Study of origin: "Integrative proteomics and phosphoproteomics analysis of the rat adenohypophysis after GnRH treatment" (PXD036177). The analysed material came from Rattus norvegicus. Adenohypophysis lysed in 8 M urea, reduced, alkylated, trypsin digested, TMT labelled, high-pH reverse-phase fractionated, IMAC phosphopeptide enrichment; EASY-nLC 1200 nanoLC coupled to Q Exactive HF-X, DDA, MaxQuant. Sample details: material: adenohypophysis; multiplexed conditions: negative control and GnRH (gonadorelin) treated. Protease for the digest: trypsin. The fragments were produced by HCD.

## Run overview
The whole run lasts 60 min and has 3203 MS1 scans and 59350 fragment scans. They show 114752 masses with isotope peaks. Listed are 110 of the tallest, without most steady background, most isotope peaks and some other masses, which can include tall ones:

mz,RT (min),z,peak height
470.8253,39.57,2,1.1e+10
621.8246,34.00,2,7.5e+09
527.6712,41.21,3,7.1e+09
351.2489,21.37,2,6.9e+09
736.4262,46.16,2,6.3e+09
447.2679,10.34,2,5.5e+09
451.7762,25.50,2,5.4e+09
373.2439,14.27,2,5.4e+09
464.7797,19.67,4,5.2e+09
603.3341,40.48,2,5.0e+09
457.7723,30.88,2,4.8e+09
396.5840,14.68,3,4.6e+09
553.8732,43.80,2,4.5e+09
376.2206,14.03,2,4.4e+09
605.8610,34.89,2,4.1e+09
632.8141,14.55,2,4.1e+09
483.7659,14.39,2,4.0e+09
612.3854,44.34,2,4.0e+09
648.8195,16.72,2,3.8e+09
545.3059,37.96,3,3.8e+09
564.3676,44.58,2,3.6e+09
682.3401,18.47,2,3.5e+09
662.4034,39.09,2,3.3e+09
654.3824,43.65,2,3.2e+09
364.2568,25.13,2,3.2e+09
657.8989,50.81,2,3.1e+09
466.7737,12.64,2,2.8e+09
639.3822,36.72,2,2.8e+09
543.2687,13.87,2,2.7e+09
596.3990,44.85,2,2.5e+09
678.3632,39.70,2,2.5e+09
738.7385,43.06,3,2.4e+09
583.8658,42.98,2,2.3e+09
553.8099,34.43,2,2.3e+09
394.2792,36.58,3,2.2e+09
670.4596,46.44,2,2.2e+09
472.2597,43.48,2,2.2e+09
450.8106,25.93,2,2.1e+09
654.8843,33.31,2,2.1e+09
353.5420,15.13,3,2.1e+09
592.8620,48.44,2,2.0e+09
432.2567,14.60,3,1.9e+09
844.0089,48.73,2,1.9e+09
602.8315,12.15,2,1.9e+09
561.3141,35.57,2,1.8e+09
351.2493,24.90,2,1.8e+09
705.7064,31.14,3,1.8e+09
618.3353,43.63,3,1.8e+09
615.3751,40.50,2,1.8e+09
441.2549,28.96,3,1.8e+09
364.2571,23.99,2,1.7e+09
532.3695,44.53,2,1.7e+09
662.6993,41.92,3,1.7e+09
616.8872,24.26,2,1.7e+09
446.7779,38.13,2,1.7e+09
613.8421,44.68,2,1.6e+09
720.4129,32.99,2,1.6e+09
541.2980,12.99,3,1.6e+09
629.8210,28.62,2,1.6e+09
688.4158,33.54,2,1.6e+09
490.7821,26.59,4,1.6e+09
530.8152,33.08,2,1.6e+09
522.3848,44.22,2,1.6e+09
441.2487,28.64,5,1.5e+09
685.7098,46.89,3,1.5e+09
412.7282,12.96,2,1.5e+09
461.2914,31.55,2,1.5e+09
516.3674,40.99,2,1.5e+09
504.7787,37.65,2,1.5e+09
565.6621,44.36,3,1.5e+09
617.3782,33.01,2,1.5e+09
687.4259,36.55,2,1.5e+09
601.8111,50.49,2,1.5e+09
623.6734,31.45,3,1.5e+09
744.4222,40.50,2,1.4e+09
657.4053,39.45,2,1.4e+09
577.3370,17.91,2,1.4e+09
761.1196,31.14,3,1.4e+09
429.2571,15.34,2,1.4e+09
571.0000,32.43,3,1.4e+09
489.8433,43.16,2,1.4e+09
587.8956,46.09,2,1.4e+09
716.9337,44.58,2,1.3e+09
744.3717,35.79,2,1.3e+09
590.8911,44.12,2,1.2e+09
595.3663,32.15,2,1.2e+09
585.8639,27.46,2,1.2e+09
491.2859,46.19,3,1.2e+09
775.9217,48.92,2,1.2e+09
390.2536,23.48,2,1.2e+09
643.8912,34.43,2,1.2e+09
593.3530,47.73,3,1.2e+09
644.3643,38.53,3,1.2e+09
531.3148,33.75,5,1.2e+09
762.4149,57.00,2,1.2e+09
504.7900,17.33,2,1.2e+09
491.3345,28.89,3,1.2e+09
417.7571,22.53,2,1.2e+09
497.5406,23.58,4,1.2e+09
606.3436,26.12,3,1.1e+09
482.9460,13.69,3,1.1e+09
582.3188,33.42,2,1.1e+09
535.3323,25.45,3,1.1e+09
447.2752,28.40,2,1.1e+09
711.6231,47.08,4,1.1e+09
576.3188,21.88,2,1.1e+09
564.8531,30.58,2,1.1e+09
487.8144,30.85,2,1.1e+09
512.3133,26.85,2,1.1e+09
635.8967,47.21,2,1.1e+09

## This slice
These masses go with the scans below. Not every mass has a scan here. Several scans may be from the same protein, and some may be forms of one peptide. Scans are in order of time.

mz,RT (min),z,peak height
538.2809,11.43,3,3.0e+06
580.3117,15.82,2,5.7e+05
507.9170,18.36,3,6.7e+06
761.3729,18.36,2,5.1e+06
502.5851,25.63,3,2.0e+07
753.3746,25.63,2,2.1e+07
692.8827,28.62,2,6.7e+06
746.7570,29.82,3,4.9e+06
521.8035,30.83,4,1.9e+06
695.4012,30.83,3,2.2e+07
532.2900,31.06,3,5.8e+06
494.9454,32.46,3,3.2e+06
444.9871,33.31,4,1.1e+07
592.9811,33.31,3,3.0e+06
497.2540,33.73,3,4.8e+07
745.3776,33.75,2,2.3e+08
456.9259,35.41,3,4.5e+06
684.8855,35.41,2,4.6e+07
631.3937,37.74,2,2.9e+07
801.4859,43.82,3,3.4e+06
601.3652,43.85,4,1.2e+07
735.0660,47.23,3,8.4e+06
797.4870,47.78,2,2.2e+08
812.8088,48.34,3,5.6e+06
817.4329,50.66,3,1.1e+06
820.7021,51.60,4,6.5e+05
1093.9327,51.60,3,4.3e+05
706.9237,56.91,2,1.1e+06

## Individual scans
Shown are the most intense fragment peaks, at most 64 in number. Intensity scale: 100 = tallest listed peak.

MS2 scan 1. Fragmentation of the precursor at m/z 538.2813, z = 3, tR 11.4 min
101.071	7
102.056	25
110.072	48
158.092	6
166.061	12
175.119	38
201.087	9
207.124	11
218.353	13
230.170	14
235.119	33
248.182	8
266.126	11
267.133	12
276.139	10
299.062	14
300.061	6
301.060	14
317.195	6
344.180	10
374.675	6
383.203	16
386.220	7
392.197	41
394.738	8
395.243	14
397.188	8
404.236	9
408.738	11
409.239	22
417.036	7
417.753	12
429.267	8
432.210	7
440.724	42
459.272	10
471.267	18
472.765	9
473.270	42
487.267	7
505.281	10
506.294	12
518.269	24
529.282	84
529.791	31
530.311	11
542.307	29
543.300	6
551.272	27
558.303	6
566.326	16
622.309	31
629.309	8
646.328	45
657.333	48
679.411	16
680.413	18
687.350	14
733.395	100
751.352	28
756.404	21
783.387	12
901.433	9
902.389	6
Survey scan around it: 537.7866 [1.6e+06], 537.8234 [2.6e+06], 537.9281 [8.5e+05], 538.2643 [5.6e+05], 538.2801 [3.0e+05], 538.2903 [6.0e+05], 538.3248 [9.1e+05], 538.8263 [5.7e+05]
Best match: [+229.1629]-TSSLDPHQSQQR
Probability: 99%
Competing matches: none in contention
Source protein: Signal transducer and activator of transcription (Stat2, Q5XI26)
Peak identities: 175.119 y1, 518.269 y4, 646.328 y5, 783.387 y6, 392.197 y6++, 440.724 y7++, 505.281 b3, 733.395 b5, 158.092 y1-NH3, 432.210 y7-NH3++, 487.267 b3-H2O, 101.071 imm. Q, 110.072 imm. H, 230.170 intact tag

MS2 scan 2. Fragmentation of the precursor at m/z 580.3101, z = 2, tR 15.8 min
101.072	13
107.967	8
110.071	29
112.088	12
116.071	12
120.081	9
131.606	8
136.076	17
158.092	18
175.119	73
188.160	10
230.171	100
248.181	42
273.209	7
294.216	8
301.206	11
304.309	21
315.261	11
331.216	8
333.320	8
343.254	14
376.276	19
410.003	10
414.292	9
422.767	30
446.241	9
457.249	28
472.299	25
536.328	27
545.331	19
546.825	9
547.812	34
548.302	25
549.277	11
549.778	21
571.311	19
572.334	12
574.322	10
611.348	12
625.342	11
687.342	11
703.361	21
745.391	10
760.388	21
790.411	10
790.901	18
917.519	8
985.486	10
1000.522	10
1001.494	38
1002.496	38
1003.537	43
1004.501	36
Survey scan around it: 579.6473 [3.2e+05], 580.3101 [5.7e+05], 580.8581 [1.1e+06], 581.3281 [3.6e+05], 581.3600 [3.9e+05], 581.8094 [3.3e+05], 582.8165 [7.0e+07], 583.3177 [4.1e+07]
Best match: [+229.1629]-ALC[+57.0215]EGPQR
Probability: 98%
Competing matches: none in contention
Source protein: Prolyl 3-hydroxylase 2 (P3h2, Q4KLM6)
Peak identities: 175.119 y1, 457.249 y4, 301.206 b1, 414.292 b2, 574.322 b3, 703.361 b4, 760.388 b5, 985.486 b7, 158.092 y1-NH3, 273.209 a1, 571.311 precursor-H2O++, 101.072 imm. Q, 112.088 imm. R-NH3, 230.171 intact tag

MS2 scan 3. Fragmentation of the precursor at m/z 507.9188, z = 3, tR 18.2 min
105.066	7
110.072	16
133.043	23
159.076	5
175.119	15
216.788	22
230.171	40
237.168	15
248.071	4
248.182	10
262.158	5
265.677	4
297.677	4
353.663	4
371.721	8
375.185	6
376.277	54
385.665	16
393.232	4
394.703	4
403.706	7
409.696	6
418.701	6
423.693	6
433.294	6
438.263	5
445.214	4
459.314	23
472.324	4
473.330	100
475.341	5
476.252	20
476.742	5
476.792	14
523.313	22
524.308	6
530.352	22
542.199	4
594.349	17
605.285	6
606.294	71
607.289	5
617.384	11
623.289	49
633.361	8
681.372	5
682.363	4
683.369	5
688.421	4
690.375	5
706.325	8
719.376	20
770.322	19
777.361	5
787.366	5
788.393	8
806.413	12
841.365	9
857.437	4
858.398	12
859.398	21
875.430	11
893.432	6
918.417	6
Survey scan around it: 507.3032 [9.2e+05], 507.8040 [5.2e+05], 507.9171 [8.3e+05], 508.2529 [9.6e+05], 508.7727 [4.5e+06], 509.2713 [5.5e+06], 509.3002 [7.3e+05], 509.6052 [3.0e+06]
Best match: [+229.1629]-YDDM[+15.9949]ASAM[+15.9949]K[+229.1629]
Probability: 99%
Competing matches: none in contention
Source protein: 14-3-3 protein eta (Ywhah, P68511)
Peak identities: 376.277 y1, 523.313 y2, 262.158 y2++, 594.349 y3, 297.677 y3++, 681.372 y4, 393.232 b1, 623.289 b3, 770.322 b4, 841.365 b5, 459.314 y2-CH4SO, 530.352 y3-CH4SO, 265.677 y3-CH4SO++, 617.384 y4-CH4SO, 688.421 y5-CH4SO, 605.285 b3-H2O, 706.325 b4-CH4SO, 777.361 b5-CH4SO, 230.171 intact tag

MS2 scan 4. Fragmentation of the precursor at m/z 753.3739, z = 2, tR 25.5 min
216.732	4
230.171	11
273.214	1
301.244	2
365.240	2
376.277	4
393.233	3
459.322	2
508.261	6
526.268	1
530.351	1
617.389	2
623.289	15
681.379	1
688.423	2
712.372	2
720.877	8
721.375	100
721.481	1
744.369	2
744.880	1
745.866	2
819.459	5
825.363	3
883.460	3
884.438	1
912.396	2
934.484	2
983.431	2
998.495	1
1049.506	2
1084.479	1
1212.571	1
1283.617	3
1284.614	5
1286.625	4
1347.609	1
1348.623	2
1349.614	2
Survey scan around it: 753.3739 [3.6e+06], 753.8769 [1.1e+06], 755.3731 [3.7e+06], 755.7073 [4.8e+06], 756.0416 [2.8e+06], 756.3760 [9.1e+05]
Against scan 3, the neutral mass is about 16.00 Da lighter. Recurring here: that scan's b1, b3, y1 and y4. Shifted by that mass: that scan's b5 to 825.363.
Best match: [+229.1629]-YDDMASAM[+15.9949]K[+229.1629]
Probability: 99%
Competing matches: none in contention
Source protein: 14-3-3 protein eta (Ywhah, P68511)
Peak identities: 376.277 y1, 681.379 y4, 883.460 y6, 998.495 y7, 393.233 b1, 508.261 b2, 623.289 b3, 825.363 b5, 912.396 b6, 983.431 b7, 530.351 y3-CH4SO, 688.423 y5-CH4SO, 819.459 y6-CH4SO, 934.484 y7-CH4SO, 365.240 a1, 721.375 precursor-CH4SO++, 744.369 precursor-H2O++, 230.171 intact tag

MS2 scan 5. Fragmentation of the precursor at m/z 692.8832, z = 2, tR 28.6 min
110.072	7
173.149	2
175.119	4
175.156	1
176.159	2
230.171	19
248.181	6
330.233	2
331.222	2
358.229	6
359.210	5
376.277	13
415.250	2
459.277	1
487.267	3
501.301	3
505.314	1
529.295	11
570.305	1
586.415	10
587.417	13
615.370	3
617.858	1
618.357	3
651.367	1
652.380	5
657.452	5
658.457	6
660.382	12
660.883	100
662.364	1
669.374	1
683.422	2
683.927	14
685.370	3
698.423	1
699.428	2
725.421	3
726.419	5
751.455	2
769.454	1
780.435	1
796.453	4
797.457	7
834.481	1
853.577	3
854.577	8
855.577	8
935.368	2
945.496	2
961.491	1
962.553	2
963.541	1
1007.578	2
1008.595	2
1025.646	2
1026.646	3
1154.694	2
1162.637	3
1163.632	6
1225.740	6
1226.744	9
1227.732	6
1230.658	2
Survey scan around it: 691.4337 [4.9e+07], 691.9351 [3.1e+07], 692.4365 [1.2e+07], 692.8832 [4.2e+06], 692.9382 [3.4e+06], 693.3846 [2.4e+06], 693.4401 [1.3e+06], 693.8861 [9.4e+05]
Best match: [+229.1629]-EQM[+15.9949]VFEK[+229.1629]
Probability: 90%
Competing matches: none in contention
Source protein: Coatomer subunit zeta (Copz2, A0ABK0LAY8)
Peak identities: 376.277 y1, 505.314 y2, 652.380 y3, 751.455 y4, 359.210 b1, 487.267 b2, 834.481 y5-CH4SO, 570.305 b3-CH4SO, 669.374 b4-CH4SO, 459.277 a2, 230.171 intact tag

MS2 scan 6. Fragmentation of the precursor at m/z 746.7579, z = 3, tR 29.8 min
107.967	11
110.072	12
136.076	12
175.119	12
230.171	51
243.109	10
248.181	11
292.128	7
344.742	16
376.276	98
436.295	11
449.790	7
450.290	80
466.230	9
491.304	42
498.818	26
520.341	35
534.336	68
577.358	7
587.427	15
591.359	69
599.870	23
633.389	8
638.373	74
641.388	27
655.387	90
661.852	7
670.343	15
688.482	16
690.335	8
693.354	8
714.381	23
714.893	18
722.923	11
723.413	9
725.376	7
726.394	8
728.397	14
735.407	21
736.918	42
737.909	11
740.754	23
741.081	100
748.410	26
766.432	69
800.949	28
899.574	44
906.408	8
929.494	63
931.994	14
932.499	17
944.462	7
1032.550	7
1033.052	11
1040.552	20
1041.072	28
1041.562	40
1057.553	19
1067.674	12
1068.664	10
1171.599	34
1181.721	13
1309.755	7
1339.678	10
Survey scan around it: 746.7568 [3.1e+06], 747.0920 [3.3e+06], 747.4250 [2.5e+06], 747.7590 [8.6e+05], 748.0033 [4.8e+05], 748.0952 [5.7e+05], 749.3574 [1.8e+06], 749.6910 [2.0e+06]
Best match: [+229.1629]-K[+229.1629]TPNPANQYQFDK[+229.1629]
Probability: 99%
Competing matches: none in contention
Source protein: THO complex subunit 5 homolog (Thoc5, Q68FX7)
Peak identities: 376.276 y1, 491.304 y2, 638.373 y3, 766.432 y4, 929.494 y5, 1057.553 y6, 1171.599 y7, 1339.678 y9, 670.343 y9++, 587.427 b1, 688.482 b2, 344.742 b2++, 899.574 b4, 450.290 b4++, 498.818 b5++, 534.336 b6++, 591.359 b7++, 1309.755 b8, 655.387 b8++, 736.918 b9++, 800.949 b10++, 931.994 b12++, 740.754 precursor-H2O+++, 741.081 precursor-NH3+++, 243.109 int NQ, 292.128 int QY, 136.076 imm. Y, 230.171 intact tag, 932.499 b12++ iso1

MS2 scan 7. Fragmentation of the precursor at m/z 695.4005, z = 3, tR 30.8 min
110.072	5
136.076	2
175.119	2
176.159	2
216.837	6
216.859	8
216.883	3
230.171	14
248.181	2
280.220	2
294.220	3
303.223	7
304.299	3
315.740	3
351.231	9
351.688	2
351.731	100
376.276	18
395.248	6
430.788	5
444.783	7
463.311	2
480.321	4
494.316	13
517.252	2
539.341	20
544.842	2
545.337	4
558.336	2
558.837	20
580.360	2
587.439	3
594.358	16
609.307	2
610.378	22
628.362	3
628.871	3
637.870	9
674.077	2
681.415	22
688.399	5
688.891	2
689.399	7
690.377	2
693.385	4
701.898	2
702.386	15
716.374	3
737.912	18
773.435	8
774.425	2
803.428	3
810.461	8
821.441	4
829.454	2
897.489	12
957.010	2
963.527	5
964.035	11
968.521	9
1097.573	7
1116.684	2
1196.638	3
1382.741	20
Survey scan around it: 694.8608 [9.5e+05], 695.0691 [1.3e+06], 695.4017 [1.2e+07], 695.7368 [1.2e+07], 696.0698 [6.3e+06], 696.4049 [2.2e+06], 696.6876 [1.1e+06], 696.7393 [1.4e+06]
Best match: [+229.1629]-K[+229.1629]N[+0.9840]SVVEASEAAYK[+229.1629]
Probability: 99%
Competing matches: none in contention
Source protein: 14-3-3 protein eta (Ywhah, P68511)
Peak identities: 376.276 y1, 539.341 y2, 610.378 y3, 681.415 y4, 810.461 y5, 897.489 y6, 968.521 y7, 1097.573 y8, 1196.638 y9, 1382.741 y11, 294.220 b1++, 351.731 b2++, 395.248 b3++, 444.783 b4++, 494.316 b5++, 558.837 b6++, 594.358 b7++, 637.870 b8++, 702.386 b9++, 737.912 b10++, 773.435 b11++, 628.871 b8-H2O++, 693.385 b9-H2O++, 689.399 precursor-H2O+++, 136.076 imm. Y, 230.171 intact tag

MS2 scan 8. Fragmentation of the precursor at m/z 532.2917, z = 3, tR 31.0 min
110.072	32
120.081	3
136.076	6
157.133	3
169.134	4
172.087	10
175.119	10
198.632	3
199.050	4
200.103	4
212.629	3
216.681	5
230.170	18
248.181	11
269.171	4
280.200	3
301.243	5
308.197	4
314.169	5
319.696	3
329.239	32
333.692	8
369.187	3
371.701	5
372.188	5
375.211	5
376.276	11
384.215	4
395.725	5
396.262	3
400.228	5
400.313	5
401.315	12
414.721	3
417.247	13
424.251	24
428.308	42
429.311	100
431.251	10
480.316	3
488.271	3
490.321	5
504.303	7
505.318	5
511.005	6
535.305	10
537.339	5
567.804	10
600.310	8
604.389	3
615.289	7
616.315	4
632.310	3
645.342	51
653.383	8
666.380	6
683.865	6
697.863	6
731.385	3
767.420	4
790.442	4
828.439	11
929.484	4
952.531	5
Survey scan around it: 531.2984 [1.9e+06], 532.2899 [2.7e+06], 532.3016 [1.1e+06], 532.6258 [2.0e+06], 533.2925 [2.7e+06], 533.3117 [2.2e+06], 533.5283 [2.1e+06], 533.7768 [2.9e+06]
Best match: no reliable match

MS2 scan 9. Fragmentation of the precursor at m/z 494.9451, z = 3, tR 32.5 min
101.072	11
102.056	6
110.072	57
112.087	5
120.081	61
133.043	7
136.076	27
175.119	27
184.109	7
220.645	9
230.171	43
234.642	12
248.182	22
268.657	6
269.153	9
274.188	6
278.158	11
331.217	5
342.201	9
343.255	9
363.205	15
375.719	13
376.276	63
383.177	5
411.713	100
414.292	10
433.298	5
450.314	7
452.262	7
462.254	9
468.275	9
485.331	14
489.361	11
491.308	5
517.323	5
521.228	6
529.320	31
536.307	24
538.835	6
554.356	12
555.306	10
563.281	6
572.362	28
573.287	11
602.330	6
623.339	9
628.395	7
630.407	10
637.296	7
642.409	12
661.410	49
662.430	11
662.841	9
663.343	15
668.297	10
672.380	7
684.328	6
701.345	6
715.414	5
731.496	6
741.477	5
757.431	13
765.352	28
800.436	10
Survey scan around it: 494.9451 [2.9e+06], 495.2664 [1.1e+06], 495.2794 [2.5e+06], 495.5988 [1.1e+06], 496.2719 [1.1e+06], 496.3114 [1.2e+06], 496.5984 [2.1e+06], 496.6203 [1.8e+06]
Best match: none found

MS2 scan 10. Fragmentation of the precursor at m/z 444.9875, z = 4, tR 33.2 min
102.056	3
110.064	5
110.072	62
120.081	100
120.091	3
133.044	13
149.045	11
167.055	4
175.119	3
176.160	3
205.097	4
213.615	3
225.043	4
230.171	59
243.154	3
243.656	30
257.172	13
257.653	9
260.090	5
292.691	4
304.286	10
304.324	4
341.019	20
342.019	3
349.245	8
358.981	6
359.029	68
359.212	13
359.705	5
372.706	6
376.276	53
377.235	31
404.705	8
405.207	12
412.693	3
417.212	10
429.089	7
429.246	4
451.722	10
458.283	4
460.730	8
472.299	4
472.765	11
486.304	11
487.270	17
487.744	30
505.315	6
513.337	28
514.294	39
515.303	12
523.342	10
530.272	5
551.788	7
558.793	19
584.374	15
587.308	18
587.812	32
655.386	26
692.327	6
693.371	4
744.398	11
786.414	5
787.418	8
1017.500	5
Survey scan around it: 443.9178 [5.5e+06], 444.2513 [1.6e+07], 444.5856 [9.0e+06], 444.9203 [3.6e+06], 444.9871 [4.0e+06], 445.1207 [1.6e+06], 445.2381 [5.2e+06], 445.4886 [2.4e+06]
Best match: [+229.1629]-FHFGDSLC[+57.0215]AHK[+229.1629]
Probability: 99%
Competing matches: none in contention
Source protein: Mitochondrial-processing peptidase subunit beta (Pmpcb, Q03346)
Peak identities: 376.276 y1, 513.337 y2, 257.172 y2++, 584.374 y3, 292.691 y3++, 744.398 y4, 372.706 y4++, 429.246 y5++, 472.765 y6++, 530.272 y7++, 558.793 y8++, 377.235 b1, 514.294 b2, 257.653 b2++, 417.212 b5++, 460.730 b6++, 451.722 b6-H2O++, 692.327 b10-H2O++, 349.245 a1, 486.304 a2, 205.097 int FG, 260.090 int GDS, 110.072 imm. H, 120.081 imm. F, 133.044 imm. C(cam), 230.171 intact tag

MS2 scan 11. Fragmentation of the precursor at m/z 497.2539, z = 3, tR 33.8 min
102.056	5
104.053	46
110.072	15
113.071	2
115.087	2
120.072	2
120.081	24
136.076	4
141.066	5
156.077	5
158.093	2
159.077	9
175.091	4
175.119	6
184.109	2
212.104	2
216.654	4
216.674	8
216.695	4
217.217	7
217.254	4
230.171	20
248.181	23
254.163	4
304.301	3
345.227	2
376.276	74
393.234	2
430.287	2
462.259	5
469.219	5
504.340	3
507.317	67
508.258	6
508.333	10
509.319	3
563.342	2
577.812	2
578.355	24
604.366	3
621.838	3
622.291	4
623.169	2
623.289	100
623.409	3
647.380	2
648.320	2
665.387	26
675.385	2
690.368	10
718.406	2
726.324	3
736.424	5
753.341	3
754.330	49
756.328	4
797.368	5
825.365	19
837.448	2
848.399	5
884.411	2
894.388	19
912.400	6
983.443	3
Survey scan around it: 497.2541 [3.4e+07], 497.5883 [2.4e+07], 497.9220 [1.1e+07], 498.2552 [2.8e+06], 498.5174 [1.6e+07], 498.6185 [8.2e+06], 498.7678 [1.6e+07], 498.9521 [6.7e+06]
Compared with scan 4, the neutral mass is about 15.99 Da lighter. Recurring here: that scan's b1, b2, b3, b5, b6, b7 and y1. Shifted by that mass: scan 4's y4 to 665.387.
Best match: [+229.1629]-YDDMASAMK[+229.1629]
Probability: 99%
Competing matches: none in contention
Source protein: 14-3-3 protein eta (Ywhah, P68511)
Peak identities: 376.276 y1, 507.317 y2, 254.163 y2++, 578.355 y3, 665.387 y4, 736.424 y5, 393.234 b1, 508.258 b2, 623.289 b3, 754.330 b4, 825.365 b5, 912.400 b6, 983.443 b7, 647.380 y4-H2O, 894.388 b6-H2O, 797.368 a5, 141.066 int AS-H2O, 159.077 int AS, 104.053 imm. M, 136.076 imm. Y, 230.171 intact tag

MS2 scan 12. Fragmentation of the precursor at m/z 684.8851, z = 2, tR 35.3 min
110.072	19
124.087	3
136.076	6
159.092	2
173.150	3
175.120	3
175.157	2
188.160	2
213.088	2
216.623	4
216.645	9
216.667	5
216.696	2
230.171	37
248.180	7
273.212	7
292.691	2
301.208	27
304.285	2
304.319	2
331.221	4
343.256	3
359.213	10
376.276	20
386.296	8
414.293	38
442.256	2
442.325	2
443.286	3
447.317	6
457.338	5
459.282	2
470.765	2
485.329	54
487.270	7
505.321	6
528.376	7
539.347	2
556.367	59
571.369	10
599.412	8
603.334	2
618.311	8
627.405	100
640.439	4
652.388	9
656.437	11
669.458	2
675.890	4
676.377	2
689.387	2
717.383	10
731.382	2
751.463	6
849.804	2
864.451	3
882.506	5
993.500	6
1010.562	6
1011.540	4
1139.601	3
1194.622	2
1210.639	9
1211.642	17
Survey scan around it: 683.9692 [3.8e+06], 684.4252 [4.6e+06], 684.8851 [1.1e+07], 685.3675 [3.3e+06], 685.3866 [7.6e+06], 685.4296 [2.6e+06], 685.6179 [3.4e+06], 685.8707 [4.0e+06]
Relative to scan 5, the neutral mass is about 16.00 Da lighter. Recurring here: that scan's b1, b2, y1, y2, y3 and y4.
Best match: [+229.1629]-EQMVFEK[+229.1629]
Probability: 99%
Competing matches: none in contention
Source protein: Coatomer subunit zeta (Copz2, A0ABK0LAY8)
Peak identities: 376.276 y1, 505.321 y2, 652.388 y3, 751.463 y4, 882.506 y5, 1010.562 y6, 359.213 b1, 487.270 b2, 618.311 b3, 717.383 b4, 864.451 b5, 993.500 b6, 331.221 a1, 459.282 a2, 689.387 a4, 675.890 precursor-H2O++, 676.377 precursor-NH3++, 230.171 intact tag

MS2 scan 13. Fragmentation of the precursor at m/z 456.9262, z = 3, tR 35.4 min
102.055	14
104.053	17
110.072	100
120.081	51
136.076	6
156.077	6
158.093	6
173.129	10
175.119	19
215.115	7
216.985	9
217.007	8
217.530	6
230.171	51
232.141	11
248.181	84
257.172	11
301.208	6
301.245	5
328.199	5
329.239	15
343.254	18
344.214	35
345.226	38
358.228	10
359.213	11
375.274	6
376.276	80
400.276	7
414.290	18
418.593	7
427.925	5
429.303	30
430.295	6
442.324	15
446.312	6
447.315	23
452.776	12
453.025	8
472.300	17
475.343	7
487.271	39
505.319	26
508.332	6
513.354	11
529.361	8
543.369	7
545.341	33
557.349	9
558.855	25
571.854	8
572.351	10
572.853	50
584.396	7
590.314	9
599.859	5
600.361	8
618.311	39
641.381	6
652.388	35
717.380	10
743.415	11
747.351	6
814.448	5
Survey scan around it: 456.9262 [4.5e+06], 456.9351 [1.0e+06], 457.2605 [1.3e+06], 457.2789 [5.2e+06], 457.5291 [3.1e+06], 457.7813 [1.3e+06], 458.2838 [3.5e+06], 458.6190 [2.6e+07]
The same neutral mass as scan 12, in a different charge state and at about the same time. Shared peaks include that scan's b1, b2, b3, b4, y1, y2 and y3.
Best match: [+229.1629]-EQMVFEK[+229.1629]
Probability: 98%
Competing matches: none in contention
Source protein: Coatomer subunit zeta (Copz2, A0ABK0LAY8)
Peak identities: 376.276 y1, 505.319 y2, 652.388 y3, 359.213 b1, 487.271 b2, 618.311 b3, 717.380 b4, 590.314 a3, 102.055 imm. E, 104.053 imm. M, 120.081 imm. F, 230.171 intact tag

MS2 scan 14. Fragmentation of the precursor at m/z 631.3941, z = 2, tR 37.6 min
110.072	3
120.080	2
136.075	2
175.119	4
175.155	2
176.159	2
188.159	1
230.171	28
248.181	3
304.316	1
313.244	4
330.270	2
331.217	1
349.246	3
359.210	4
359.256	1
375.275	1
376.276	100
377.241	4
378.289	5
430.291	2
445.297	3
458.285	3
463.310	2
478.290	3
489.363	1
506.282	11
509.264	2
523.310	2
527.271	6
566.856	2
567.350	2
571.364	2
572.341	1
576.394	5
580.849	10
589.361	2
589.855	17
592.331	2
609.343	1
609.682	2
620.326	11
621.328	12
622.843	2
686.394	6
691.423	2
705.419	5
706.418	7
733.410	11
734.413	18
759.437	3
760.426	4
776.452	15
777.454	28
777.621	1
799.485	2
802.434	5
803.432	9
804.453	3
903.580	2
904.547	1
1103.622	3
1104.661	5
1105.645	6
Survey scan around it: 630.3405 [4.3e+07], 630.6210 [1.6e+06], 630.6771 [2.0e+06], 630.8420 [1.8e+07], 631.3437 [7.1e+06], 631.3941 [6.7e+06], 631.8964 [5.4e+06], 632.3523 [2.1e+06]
Best match: [+229.1629]-EVLDISK[+229.1629]
Probability: 95%
Competing matches: none in contention
Source protein: Signal transducer and activator of transcription (Stat2, Q5XI26)
Peak identities: 376.276 y1, 463.310 y2, 576.394 y3, 691.423 y4, 903.580 y6, 359.210 b1, 458.285 b2, 571.364 b3, 686.394 b4, 799.485 b5, 359.256 y1-NH3, 445.297 y2-H2O, 331.217 a1, 430.291 a2, 230.171 intact tag

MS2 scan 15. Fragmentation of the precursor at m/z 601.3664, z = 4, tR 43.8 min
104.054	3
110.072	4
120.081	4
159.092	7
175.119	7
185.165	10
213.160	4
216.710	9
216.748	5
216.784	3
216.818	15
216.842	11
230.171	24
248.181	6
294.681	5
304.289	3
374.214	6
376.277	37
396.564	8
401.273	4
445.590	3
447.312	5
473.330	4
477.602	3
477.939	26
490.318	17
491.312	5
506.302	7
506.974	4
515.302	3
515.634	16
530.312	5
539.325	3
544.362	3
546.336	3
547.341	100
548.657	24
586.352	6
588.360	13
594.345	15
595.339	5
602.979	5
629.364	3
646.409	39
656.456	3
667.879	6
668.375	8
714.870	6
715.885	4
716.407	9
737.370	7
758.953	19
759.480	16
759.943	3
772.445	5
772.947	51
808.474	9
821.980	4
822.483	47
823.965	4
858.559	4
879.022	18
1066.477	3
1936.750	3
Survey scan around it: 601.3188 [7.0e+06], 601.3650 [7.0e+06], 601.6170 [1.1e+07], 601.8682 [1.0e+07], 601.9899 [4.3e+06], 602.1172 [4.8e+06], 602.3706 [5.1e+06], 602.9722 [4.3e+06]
Best match: [+229.1629]-VK[+229.1629]DRDDFPIVLVGNK[+229.1629]
Probability: 99%
Competing matches: none in contention
Source protein: Ras-related protein R-Ras (Rras, D3Z8L7)
Peak identities: 376.277 y1, 490.318 y2, 547.341 y3, 646.409 y4, 858.559 y6, 594.345 b6++, 396.564 b6+++, 667.879 b7++, 445.590 b7+++, 716.407 b8++, 477.939 b8+++, 772.947 b9++, 515.634 b9+++, 822.483 b10++, 548.657 b10+++, 879.022 b11++, 586.352 b11+++, 530.312 y3-NH3, 185.165 int IV-CO, 213.160 int IV, 120.081 imm. F, 230.171 intact tag, 668.375 b7++ iso1

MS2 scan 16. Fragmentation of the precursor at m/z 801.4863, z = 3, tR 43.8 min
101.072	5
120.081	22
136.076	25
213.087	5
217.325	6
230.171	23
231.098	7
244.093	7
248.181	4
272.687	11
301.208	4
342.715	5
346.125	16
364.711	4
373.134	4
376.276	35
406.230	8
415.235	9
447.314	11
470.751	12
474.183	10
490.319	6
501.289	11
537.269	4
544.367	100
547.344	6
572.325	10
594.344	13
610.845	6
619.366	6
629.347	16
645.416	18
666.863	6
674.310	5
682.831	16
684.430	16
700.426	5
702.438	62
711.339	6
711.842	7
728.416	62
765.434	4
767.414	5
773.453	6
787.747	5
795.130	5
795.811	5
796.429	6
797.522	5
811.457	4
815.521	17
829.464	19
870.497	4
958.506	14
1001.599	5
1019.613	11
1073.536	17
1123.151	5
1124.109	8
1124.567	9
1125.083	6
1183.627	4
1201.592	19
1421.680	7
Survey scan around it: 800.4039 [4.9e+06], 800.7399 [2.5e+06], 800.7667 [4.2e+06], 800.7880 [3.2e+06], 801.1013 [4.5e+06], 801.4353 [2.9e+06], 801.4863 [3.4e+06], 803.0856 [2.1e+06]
The same neutral mass as scan 15, in a different charge state and at about the same time. Recurring here: scan 15's b6++, y1, y2 and y3.
Best match: [+229.1629]-VK[+229.1629]DRDDFPIVLVGNK[+229.1629]
Probability: 90%
Competing matches: none in contention
Source protein: Ras-related protein R-Ras (Rras, D3Z8L7)
Peak identities: 376.276 y1, 490.319 y2, 547.344 y3, 594.344 b6++, 870.497 b11-NH3++, 795.811 precursor-NH3+++, 120.081 imm. F, 230.171 intact tag

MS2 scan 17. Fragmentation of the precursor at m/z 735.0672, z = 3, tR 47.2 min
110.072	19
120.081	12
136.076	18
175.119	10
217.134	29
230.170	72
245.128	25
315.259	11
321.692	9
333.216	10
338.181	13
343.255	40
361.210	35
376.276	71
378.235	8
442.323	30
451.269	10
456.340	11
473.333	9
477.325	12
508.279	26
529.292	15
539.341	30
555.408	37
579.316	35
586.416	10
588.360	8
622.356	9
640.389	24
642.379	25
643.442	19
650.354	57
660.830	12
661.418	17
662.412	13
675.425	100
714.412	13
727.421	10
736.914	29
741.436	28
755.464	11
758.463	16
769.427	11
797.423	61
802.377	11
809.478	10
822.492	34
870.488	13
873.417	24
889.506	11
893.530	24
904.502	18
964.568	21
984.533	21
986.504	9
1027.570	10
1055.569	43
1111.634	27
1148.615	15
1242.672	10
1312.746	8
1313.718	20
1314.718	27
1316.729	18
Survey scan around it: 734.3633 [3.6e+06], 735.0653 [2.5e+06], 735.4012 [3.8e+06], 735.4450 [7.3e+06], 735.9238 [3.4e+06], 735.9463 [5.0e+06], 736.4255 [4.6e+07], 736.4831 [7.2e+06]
Best match: [+229.1629]-GQNLLDGGAPFYTTYK[+229.1629]
Probability: 99%
Competing matches: none in contention
Source protein: Alpha-methylacyl-CoA racemase (Amacr, P70473)
Peak identities: 376.276 y1, 539.341 y2, 640.389 y3, 741.436 y4, 904.502 y5, 1148.615 y7, 529.292 b3, 642.379 b4, 755.464 b5, 870.488 b6, 984.533 b8, 1055.569 b9, 1027.570 a9, 120.081 imm. F, 136.076 imm. Y, 230.170 intact tag

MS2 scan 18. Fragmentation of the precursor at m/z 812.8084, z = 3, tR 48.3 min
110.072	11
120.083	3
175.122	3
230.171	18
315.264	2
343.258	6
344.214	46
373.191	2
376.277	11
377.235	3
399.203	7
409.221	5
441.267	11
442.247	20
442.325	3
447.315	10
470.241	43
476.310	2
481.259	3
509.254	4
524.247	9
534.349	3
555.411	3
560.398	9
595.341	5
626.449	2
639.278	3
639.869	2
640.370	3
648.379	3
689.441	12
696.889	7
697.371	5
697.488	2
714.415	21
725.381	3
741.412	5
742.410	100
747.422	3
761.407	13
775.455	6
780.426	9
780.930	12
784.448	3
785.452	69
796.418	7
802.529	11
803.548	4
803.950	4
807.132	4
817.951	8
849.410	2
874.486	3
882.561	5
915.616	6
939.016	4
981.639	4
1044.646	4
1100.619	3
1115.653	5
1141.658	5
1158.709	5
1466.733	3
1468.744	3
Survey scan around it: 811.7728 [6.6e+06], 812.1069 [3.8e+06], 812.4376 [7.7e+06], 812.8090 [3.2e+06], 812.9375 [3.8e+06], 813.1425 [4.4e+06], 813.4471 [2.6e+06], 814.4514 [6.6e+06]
Best match: [+229.1629]-IVLAAAGGVC[+57.0215]HNELLELAK[+229.1629]
Probability: 99%
Competing matches: none in contention
Source protein: Mitochondrial-processing peptidase subunit beta (Pmpcb, Q03346)
Peak identities: 376.277 y1, 447.315 y2, 560.398 y3, 689.441 y4, 802.529 y5, 915.616 y6, 1044.646 y7, 1158.709 y8, 648.379 y9++, 343.258 b1, 442.325 b2, 555.411 b3, 626.449 b4, 697.488 b5, 882.561 b8, 981.639 b9, 1141.658 b10, 639.869 b11++, 696.889 b12++, 761.407 b13++, 817.951 b14++, 874.486 b15++, 939.016 b16++, 315.264 a1, 807.132 precursor-NH3+++, 110.072 imm. H, 230.171 intact tag, 640.370 b11++ iso1

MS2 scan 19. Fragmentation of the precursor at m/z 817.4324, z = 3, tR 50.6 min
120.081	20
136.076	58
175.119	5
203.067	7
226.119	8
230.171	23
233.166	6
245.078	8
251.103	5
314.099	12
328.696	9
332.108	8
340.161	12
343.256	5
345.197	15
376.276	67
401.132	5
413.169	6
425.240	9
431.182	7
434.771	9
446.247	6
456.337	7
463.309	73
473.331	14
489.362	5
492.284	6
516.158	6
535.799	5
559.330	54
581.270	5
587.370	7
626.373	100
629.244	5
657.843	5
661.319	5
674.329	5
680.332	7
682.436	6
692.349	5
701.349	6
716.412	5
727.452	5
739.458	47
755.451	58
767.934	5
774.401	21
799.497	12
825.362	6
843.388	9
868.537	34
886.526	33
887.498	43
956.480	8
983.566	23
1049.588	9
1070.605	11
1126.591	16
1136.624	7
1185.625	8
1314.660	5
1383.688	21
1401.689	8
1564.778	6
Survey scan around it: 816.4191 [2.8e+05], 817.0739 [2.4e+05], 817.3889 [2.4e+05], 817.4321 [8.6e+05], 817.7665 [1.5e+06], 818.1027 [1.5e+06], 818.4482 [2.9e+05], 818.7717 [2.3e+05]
Best match: [+229.1629]-N[+0.9840]TLPVLDSDESYFLYSK[+229.1629]
Probability: 99%
Competing matches: none in contention
Source protein: Ig gamma-2C chain C region (P20762)
Peak identities: 376.276 y1, 463.309 y2, 626.373 y3, 739.458 y4, 886.526 y5, 1049.588 y6, 1136.624 y7, 345.197 b1, 446.247 b2, 559.330 b3, 755.451 b5, 868.537 b6, 983.566 b7, 1070.605 b8, 1185.625 b9, 1314.660 b10, 1401.689 b11, 1564.778 b12, 1383.688 b11-H2O, 203.067 int DS, 245.078 int DE, 251.103 int SY, 314.099 int SDE-H2O, 332.108 int SDE, 425.240 int PVLD, 431.182 int LDSD, 120.081 imm. F, 136.076 imm. Y, 230.171 intact tag

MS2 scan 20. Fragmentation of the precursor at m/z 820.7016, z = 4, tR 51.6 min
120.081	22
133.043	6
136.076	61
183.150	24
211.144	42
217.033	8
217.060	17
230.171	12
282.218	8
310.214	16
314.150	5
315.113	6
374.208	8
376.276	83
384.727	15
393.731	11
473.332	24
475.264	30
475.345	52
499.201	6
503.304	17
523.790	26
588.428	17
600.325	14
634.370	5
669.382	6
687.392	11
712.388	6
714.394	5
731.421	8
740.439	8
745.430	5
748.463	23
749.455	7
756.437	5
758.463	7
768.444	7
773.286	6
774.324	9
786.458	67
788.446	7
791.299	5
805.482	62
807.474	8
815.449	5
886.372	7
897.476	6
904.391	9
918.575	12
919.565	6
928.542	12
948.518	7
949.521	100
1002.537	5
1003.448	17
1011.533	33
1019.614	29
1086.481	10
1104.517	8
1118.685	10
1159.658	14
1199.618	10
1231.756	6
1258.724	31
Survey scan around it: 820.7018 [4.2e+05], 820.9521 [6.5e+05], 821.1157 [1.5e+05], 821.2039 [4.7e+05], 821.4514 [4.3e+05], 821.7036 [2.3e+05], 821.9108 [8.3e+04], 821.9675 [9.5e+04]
Best match: [+229.1629]-TTAPSVYPLVPGC[+57.0215]SGTSGSLVTLGC[+57.0215]LVK[+229.1629]
Probability: 55%
Competing matches: [+229.1629]-TTAPSVYPLVPVC[+57.0215]GGTTGSSVTLGC[+57.0215]LVK[+229.1629] (40%)
The fragments do not clearly separate these candidates.
Source protein: Ig gamma-2C chain C region (P20762), if the peptide is right
Peak identities, assuming the first: 376.276 y1, 475.345 y2, 588.428 y3, 748.463 y4, 805.482 y5, 918.575 y6, 1019.614 y7, 1118.685 y8, 1231.756 y9, 1011.533 y18++, 503.304 b3, 687.392 b5, 786.458 b6, 949.521 b7, 1159.658 b9, 1258.724 b10, 1002.537 y18-H2O++, 669.382 b5-H2O, 768.444 b6-H2O, 758.463 a6, 183.150 int PL-CO, 211.144 int PL, 310.214 int PLV, 315.113 int PGC[+57.0215], 374.208 int YPL, 133.043 imm. C(cam), 136.076 imm. Y, 230.171 intact tag

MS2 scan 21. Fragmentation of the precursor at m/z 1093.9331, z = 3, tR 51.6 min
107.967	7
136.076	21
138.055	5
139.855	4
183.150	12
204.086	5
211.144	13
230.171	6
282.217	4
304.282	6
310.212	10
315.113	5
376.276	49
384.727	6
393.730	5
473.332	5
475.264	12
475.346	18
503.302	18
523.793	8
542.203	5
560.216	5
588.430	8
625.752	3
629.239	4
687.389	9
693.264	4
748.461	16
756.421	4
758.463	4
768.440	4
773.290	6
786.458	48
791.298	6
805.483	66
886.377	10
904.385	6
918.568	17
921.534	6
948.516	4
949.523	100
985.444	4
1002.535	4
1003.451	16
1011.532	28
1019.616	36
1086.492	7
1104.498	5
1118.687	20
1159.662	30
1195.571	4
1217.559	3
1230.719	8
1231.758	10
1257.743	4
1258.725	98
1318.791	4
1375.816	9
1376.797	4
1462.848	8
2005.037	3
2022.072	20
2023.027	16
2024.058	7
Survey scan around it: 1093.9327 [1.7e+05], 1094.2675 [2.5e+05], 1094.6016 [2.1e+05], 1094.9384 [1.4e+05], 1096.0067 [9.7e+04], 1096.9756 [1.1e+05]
Best match: [+229.1629]-TTAPSVYPLVPGC[+57.0215]SGTSGSLVTLGC[+57.0215]LVK[+229.1629]
Probability: 99%
Competing matches: none in contention
Source protein: Ig gamma-2C chain C region (P20762)
Peak identities: 376.276 y1, 475.346 y2, 588.430 y3, 748.461 y4, 805.483 y5, 918.568 y6, 1019.616 y7, 1118.687 y8, 1231.758 y9, 1318.791 y10, 1375.816 y11, 1462.848 y12, 2022.072 y18, 1011.532 y18++, 503.302 b3, 687.389 b5, 786.458 b6, 949.523 b7, 1159.662 b9, 1258.725 b10, 2005.037 y18-NH3, 1002.535 y18-H2O++, 768.440 b6-H2O, 758.463 a6, 183.150 int PL-CO, 211.144 int PL, 310.212 int PLV, 315.113 int PGC[+57.0215], 560.216 int PGC[+57.0215]SGT, 136.076 imm. Y, 230.171 intact tag

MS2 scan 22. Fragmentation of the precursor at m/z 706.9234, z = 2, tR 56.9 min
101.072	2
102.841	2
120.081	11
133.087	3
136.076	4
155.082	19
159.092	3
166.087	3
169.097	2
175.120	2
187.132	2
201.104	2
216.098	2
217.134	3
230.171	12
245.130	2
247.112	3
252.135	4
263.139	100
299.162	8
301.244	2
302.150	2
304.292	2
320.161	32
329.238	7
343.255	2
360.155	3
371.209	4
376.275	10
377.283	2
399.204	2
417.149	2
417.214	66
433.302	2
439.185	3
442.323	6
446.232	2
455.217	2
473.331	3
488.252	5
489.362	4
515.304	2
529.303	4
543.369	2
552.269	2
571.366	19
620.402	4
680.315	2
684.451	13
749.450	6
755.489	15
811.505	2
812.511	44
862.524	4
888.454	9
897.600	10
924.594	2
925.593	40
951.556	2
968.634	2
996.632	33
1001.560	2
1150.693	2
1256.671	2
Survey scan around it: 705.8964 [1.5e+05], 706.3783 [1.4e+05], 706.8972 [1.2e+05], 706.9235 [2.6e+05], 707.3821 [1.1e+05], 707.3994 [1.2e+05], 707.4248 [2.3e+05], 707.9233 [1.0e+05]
Best match: [+229.1629]-VLELAGLAPGPF
Probability: 99%
Competing matches: none in contention
Source protein: Alpha-methylacyl-CoA racemase (Amacr, P70473)
Peak identities: 166.087 y1, 263.139 y2, 320.161 y3, 417.214 y4, 488.252 y5, 329.238 b1, 442.323 b2, 571.366 b3, 684.451 b4, 755.489 b5, 812.511 b6, 925.593 b7, 996.632 b8, 245.130 y2-H2O, 302.150 y3-H2O, 399.204 y4-H2O, 301.244 a1, 543.369 a3, 897.600 a7, 968.634 a8, 155.082 int PG, 169.097 int AP, 252.135 int PGP, 120.081 imm. F, 230.171 intact tag

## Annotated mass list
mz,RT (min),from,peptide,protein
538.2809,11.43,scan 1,[+229.1629]-TSSLDPHQSQQR,Stat2
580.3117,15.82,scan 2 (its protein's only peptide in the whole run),[+229.1629]-ALC[+57.0215]EGPQR,P3h2 (rests on one peptide)
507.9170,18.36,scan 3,[+229.1629]-YDDM[+15.9949]ASAM[+15.9949]K[+229.1629],Ywhah
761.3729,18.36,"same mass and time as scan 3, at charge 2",[+229.1629]-YDDM[+15.9949]ASAM[+15.9949]K[+229.1629],Ywhah
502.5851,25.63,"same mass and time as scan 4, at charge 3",[+229.1629]-YDDMASAM[+15.9949]K[+229.1629],Ywhah
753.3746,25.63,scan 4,[+229.1629]-YDDMASAM[+15.9949]K[+229.1629],Ywhah
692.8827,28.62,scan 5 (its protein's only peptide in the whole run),[+229.1629]-EQM[+15.9949]VFEK[+229.1629],Copz2 (rests on one peptide)
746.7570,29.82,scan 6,[+229.1629]-K[+229.1629]TPNPANQYQFDK[+229.1629],Thoc5
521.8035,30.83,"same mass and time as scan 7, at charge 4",[+229.1629]-K[+229.1629]N[+0.9840]SVVEASEAAYK[+229.1629],Ywhah
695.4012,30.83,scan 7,[+229.1629]-K[+229.1629]N[+0.9840]SVVEASEAAYK[+229.1629],Ywhah
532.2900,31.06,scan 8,unlabelled,-
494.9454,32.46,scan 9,unlabelled,-
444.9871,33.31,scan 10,[+229.1629]-FHFGDSLC[+57.0215]AHK[+229.1629],Pmpcb
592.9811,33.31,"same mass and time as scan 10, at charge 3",[+229.1629]-FHFGDSLC[+57.0215]AHK[+229.1629],Pmpcb
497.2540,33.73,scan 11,[+229.1629]-YDDMASAMK[+229.1629],Ywhah
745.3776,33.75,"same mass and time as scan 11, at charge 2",[+229.1629]-YDDMASAMK[+229.1629],Ywhah
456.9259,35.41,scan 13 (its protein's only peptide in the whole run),[+229.1629]-EQMVFEK[+229.1629],Copz2 (rests on one peptide)
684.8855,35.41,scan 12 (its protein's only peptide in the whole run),[+229.1629]-EQMVFEK[+229.1629],Copz2 (rests on one peptide)
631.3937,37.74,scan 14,[+229.1629]-EVLDISK[+229.1629],Stat2
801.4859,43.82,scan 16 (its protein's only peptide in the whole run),[+229.1629]-VK[+229.1629]DRDDFPIVLVGNK[+229.1629],Rras (rests on one peptide)
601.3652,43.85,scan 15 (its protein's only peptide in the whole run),[+229.1629]-VK[+229.1629]DRDDFPIVLVGNK[+229.1629],Rras (rests on one peptide)
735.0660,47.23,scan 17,[+229.1629]-GQNLLDGGAPFYTTYK[+229.1629],Amacr
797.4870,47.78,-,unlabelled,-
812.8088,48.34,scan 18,[+229.1629]-IVLAAAGGVC[+57.0215]HNELLELAK[+229.1629],Pmpcb
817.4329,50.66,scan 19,[+229.1629]-N[+0.9840]TLPVLDSDESYFLYSK[+229.1629],Ig gamma-2C chain C region (P20762)
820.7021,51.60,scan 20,[+229.1629]-TTAPSVYPLVPGC[+57.0215]SGTSGSLVTLGC[+57.0215]LVK[+229.1629] (uncertain),"Ig gamma-2C chain C region (P20762), if the peptide is right"
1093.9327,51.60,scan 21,[+229.1629]-TTAPSVYPLVPGC[+57.0215]SGTSGSLVTLGC[+57.0215]LVK[+229.1629],Ig gamma-2C chain C region (P20762)
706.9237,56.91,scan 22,[+229.1629]-VLELAGLAPGPF,Amacr

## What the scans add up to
- Scans 1 and 14: 2 peptides of Signal transducer and activator of transcription (Stat2, Q5XI26). These scans cover residues 185-196 and 212-218 of its 842 residues.
- Scans 3, 4, 7 and 11: 2 peptides of 14-3-3 protein eta (Ywhah, P68511). These scans cover residues 20-28 and 143-155 of its 246 residues.
- Scans 10 and 18: 2 peptides of Mitochondrial-processing peptidase subunit beta (Pmpcb, Q03346). These scans cover residues 239-268 of its 489 residues.
- Scans 17 and 22: 2 peptides of Alpha-methylacyl-CoA racemase (Amacr, P70473). These scans cover residues 8-19 and 209-224 of its 382 residues.
- Scans 19 and 21: 2 peptides of Ig gamma-2C chain C region (P20762). These scans cover residues 3-30 and 275-291 of its 329 residues. Scan 20 may belong here too.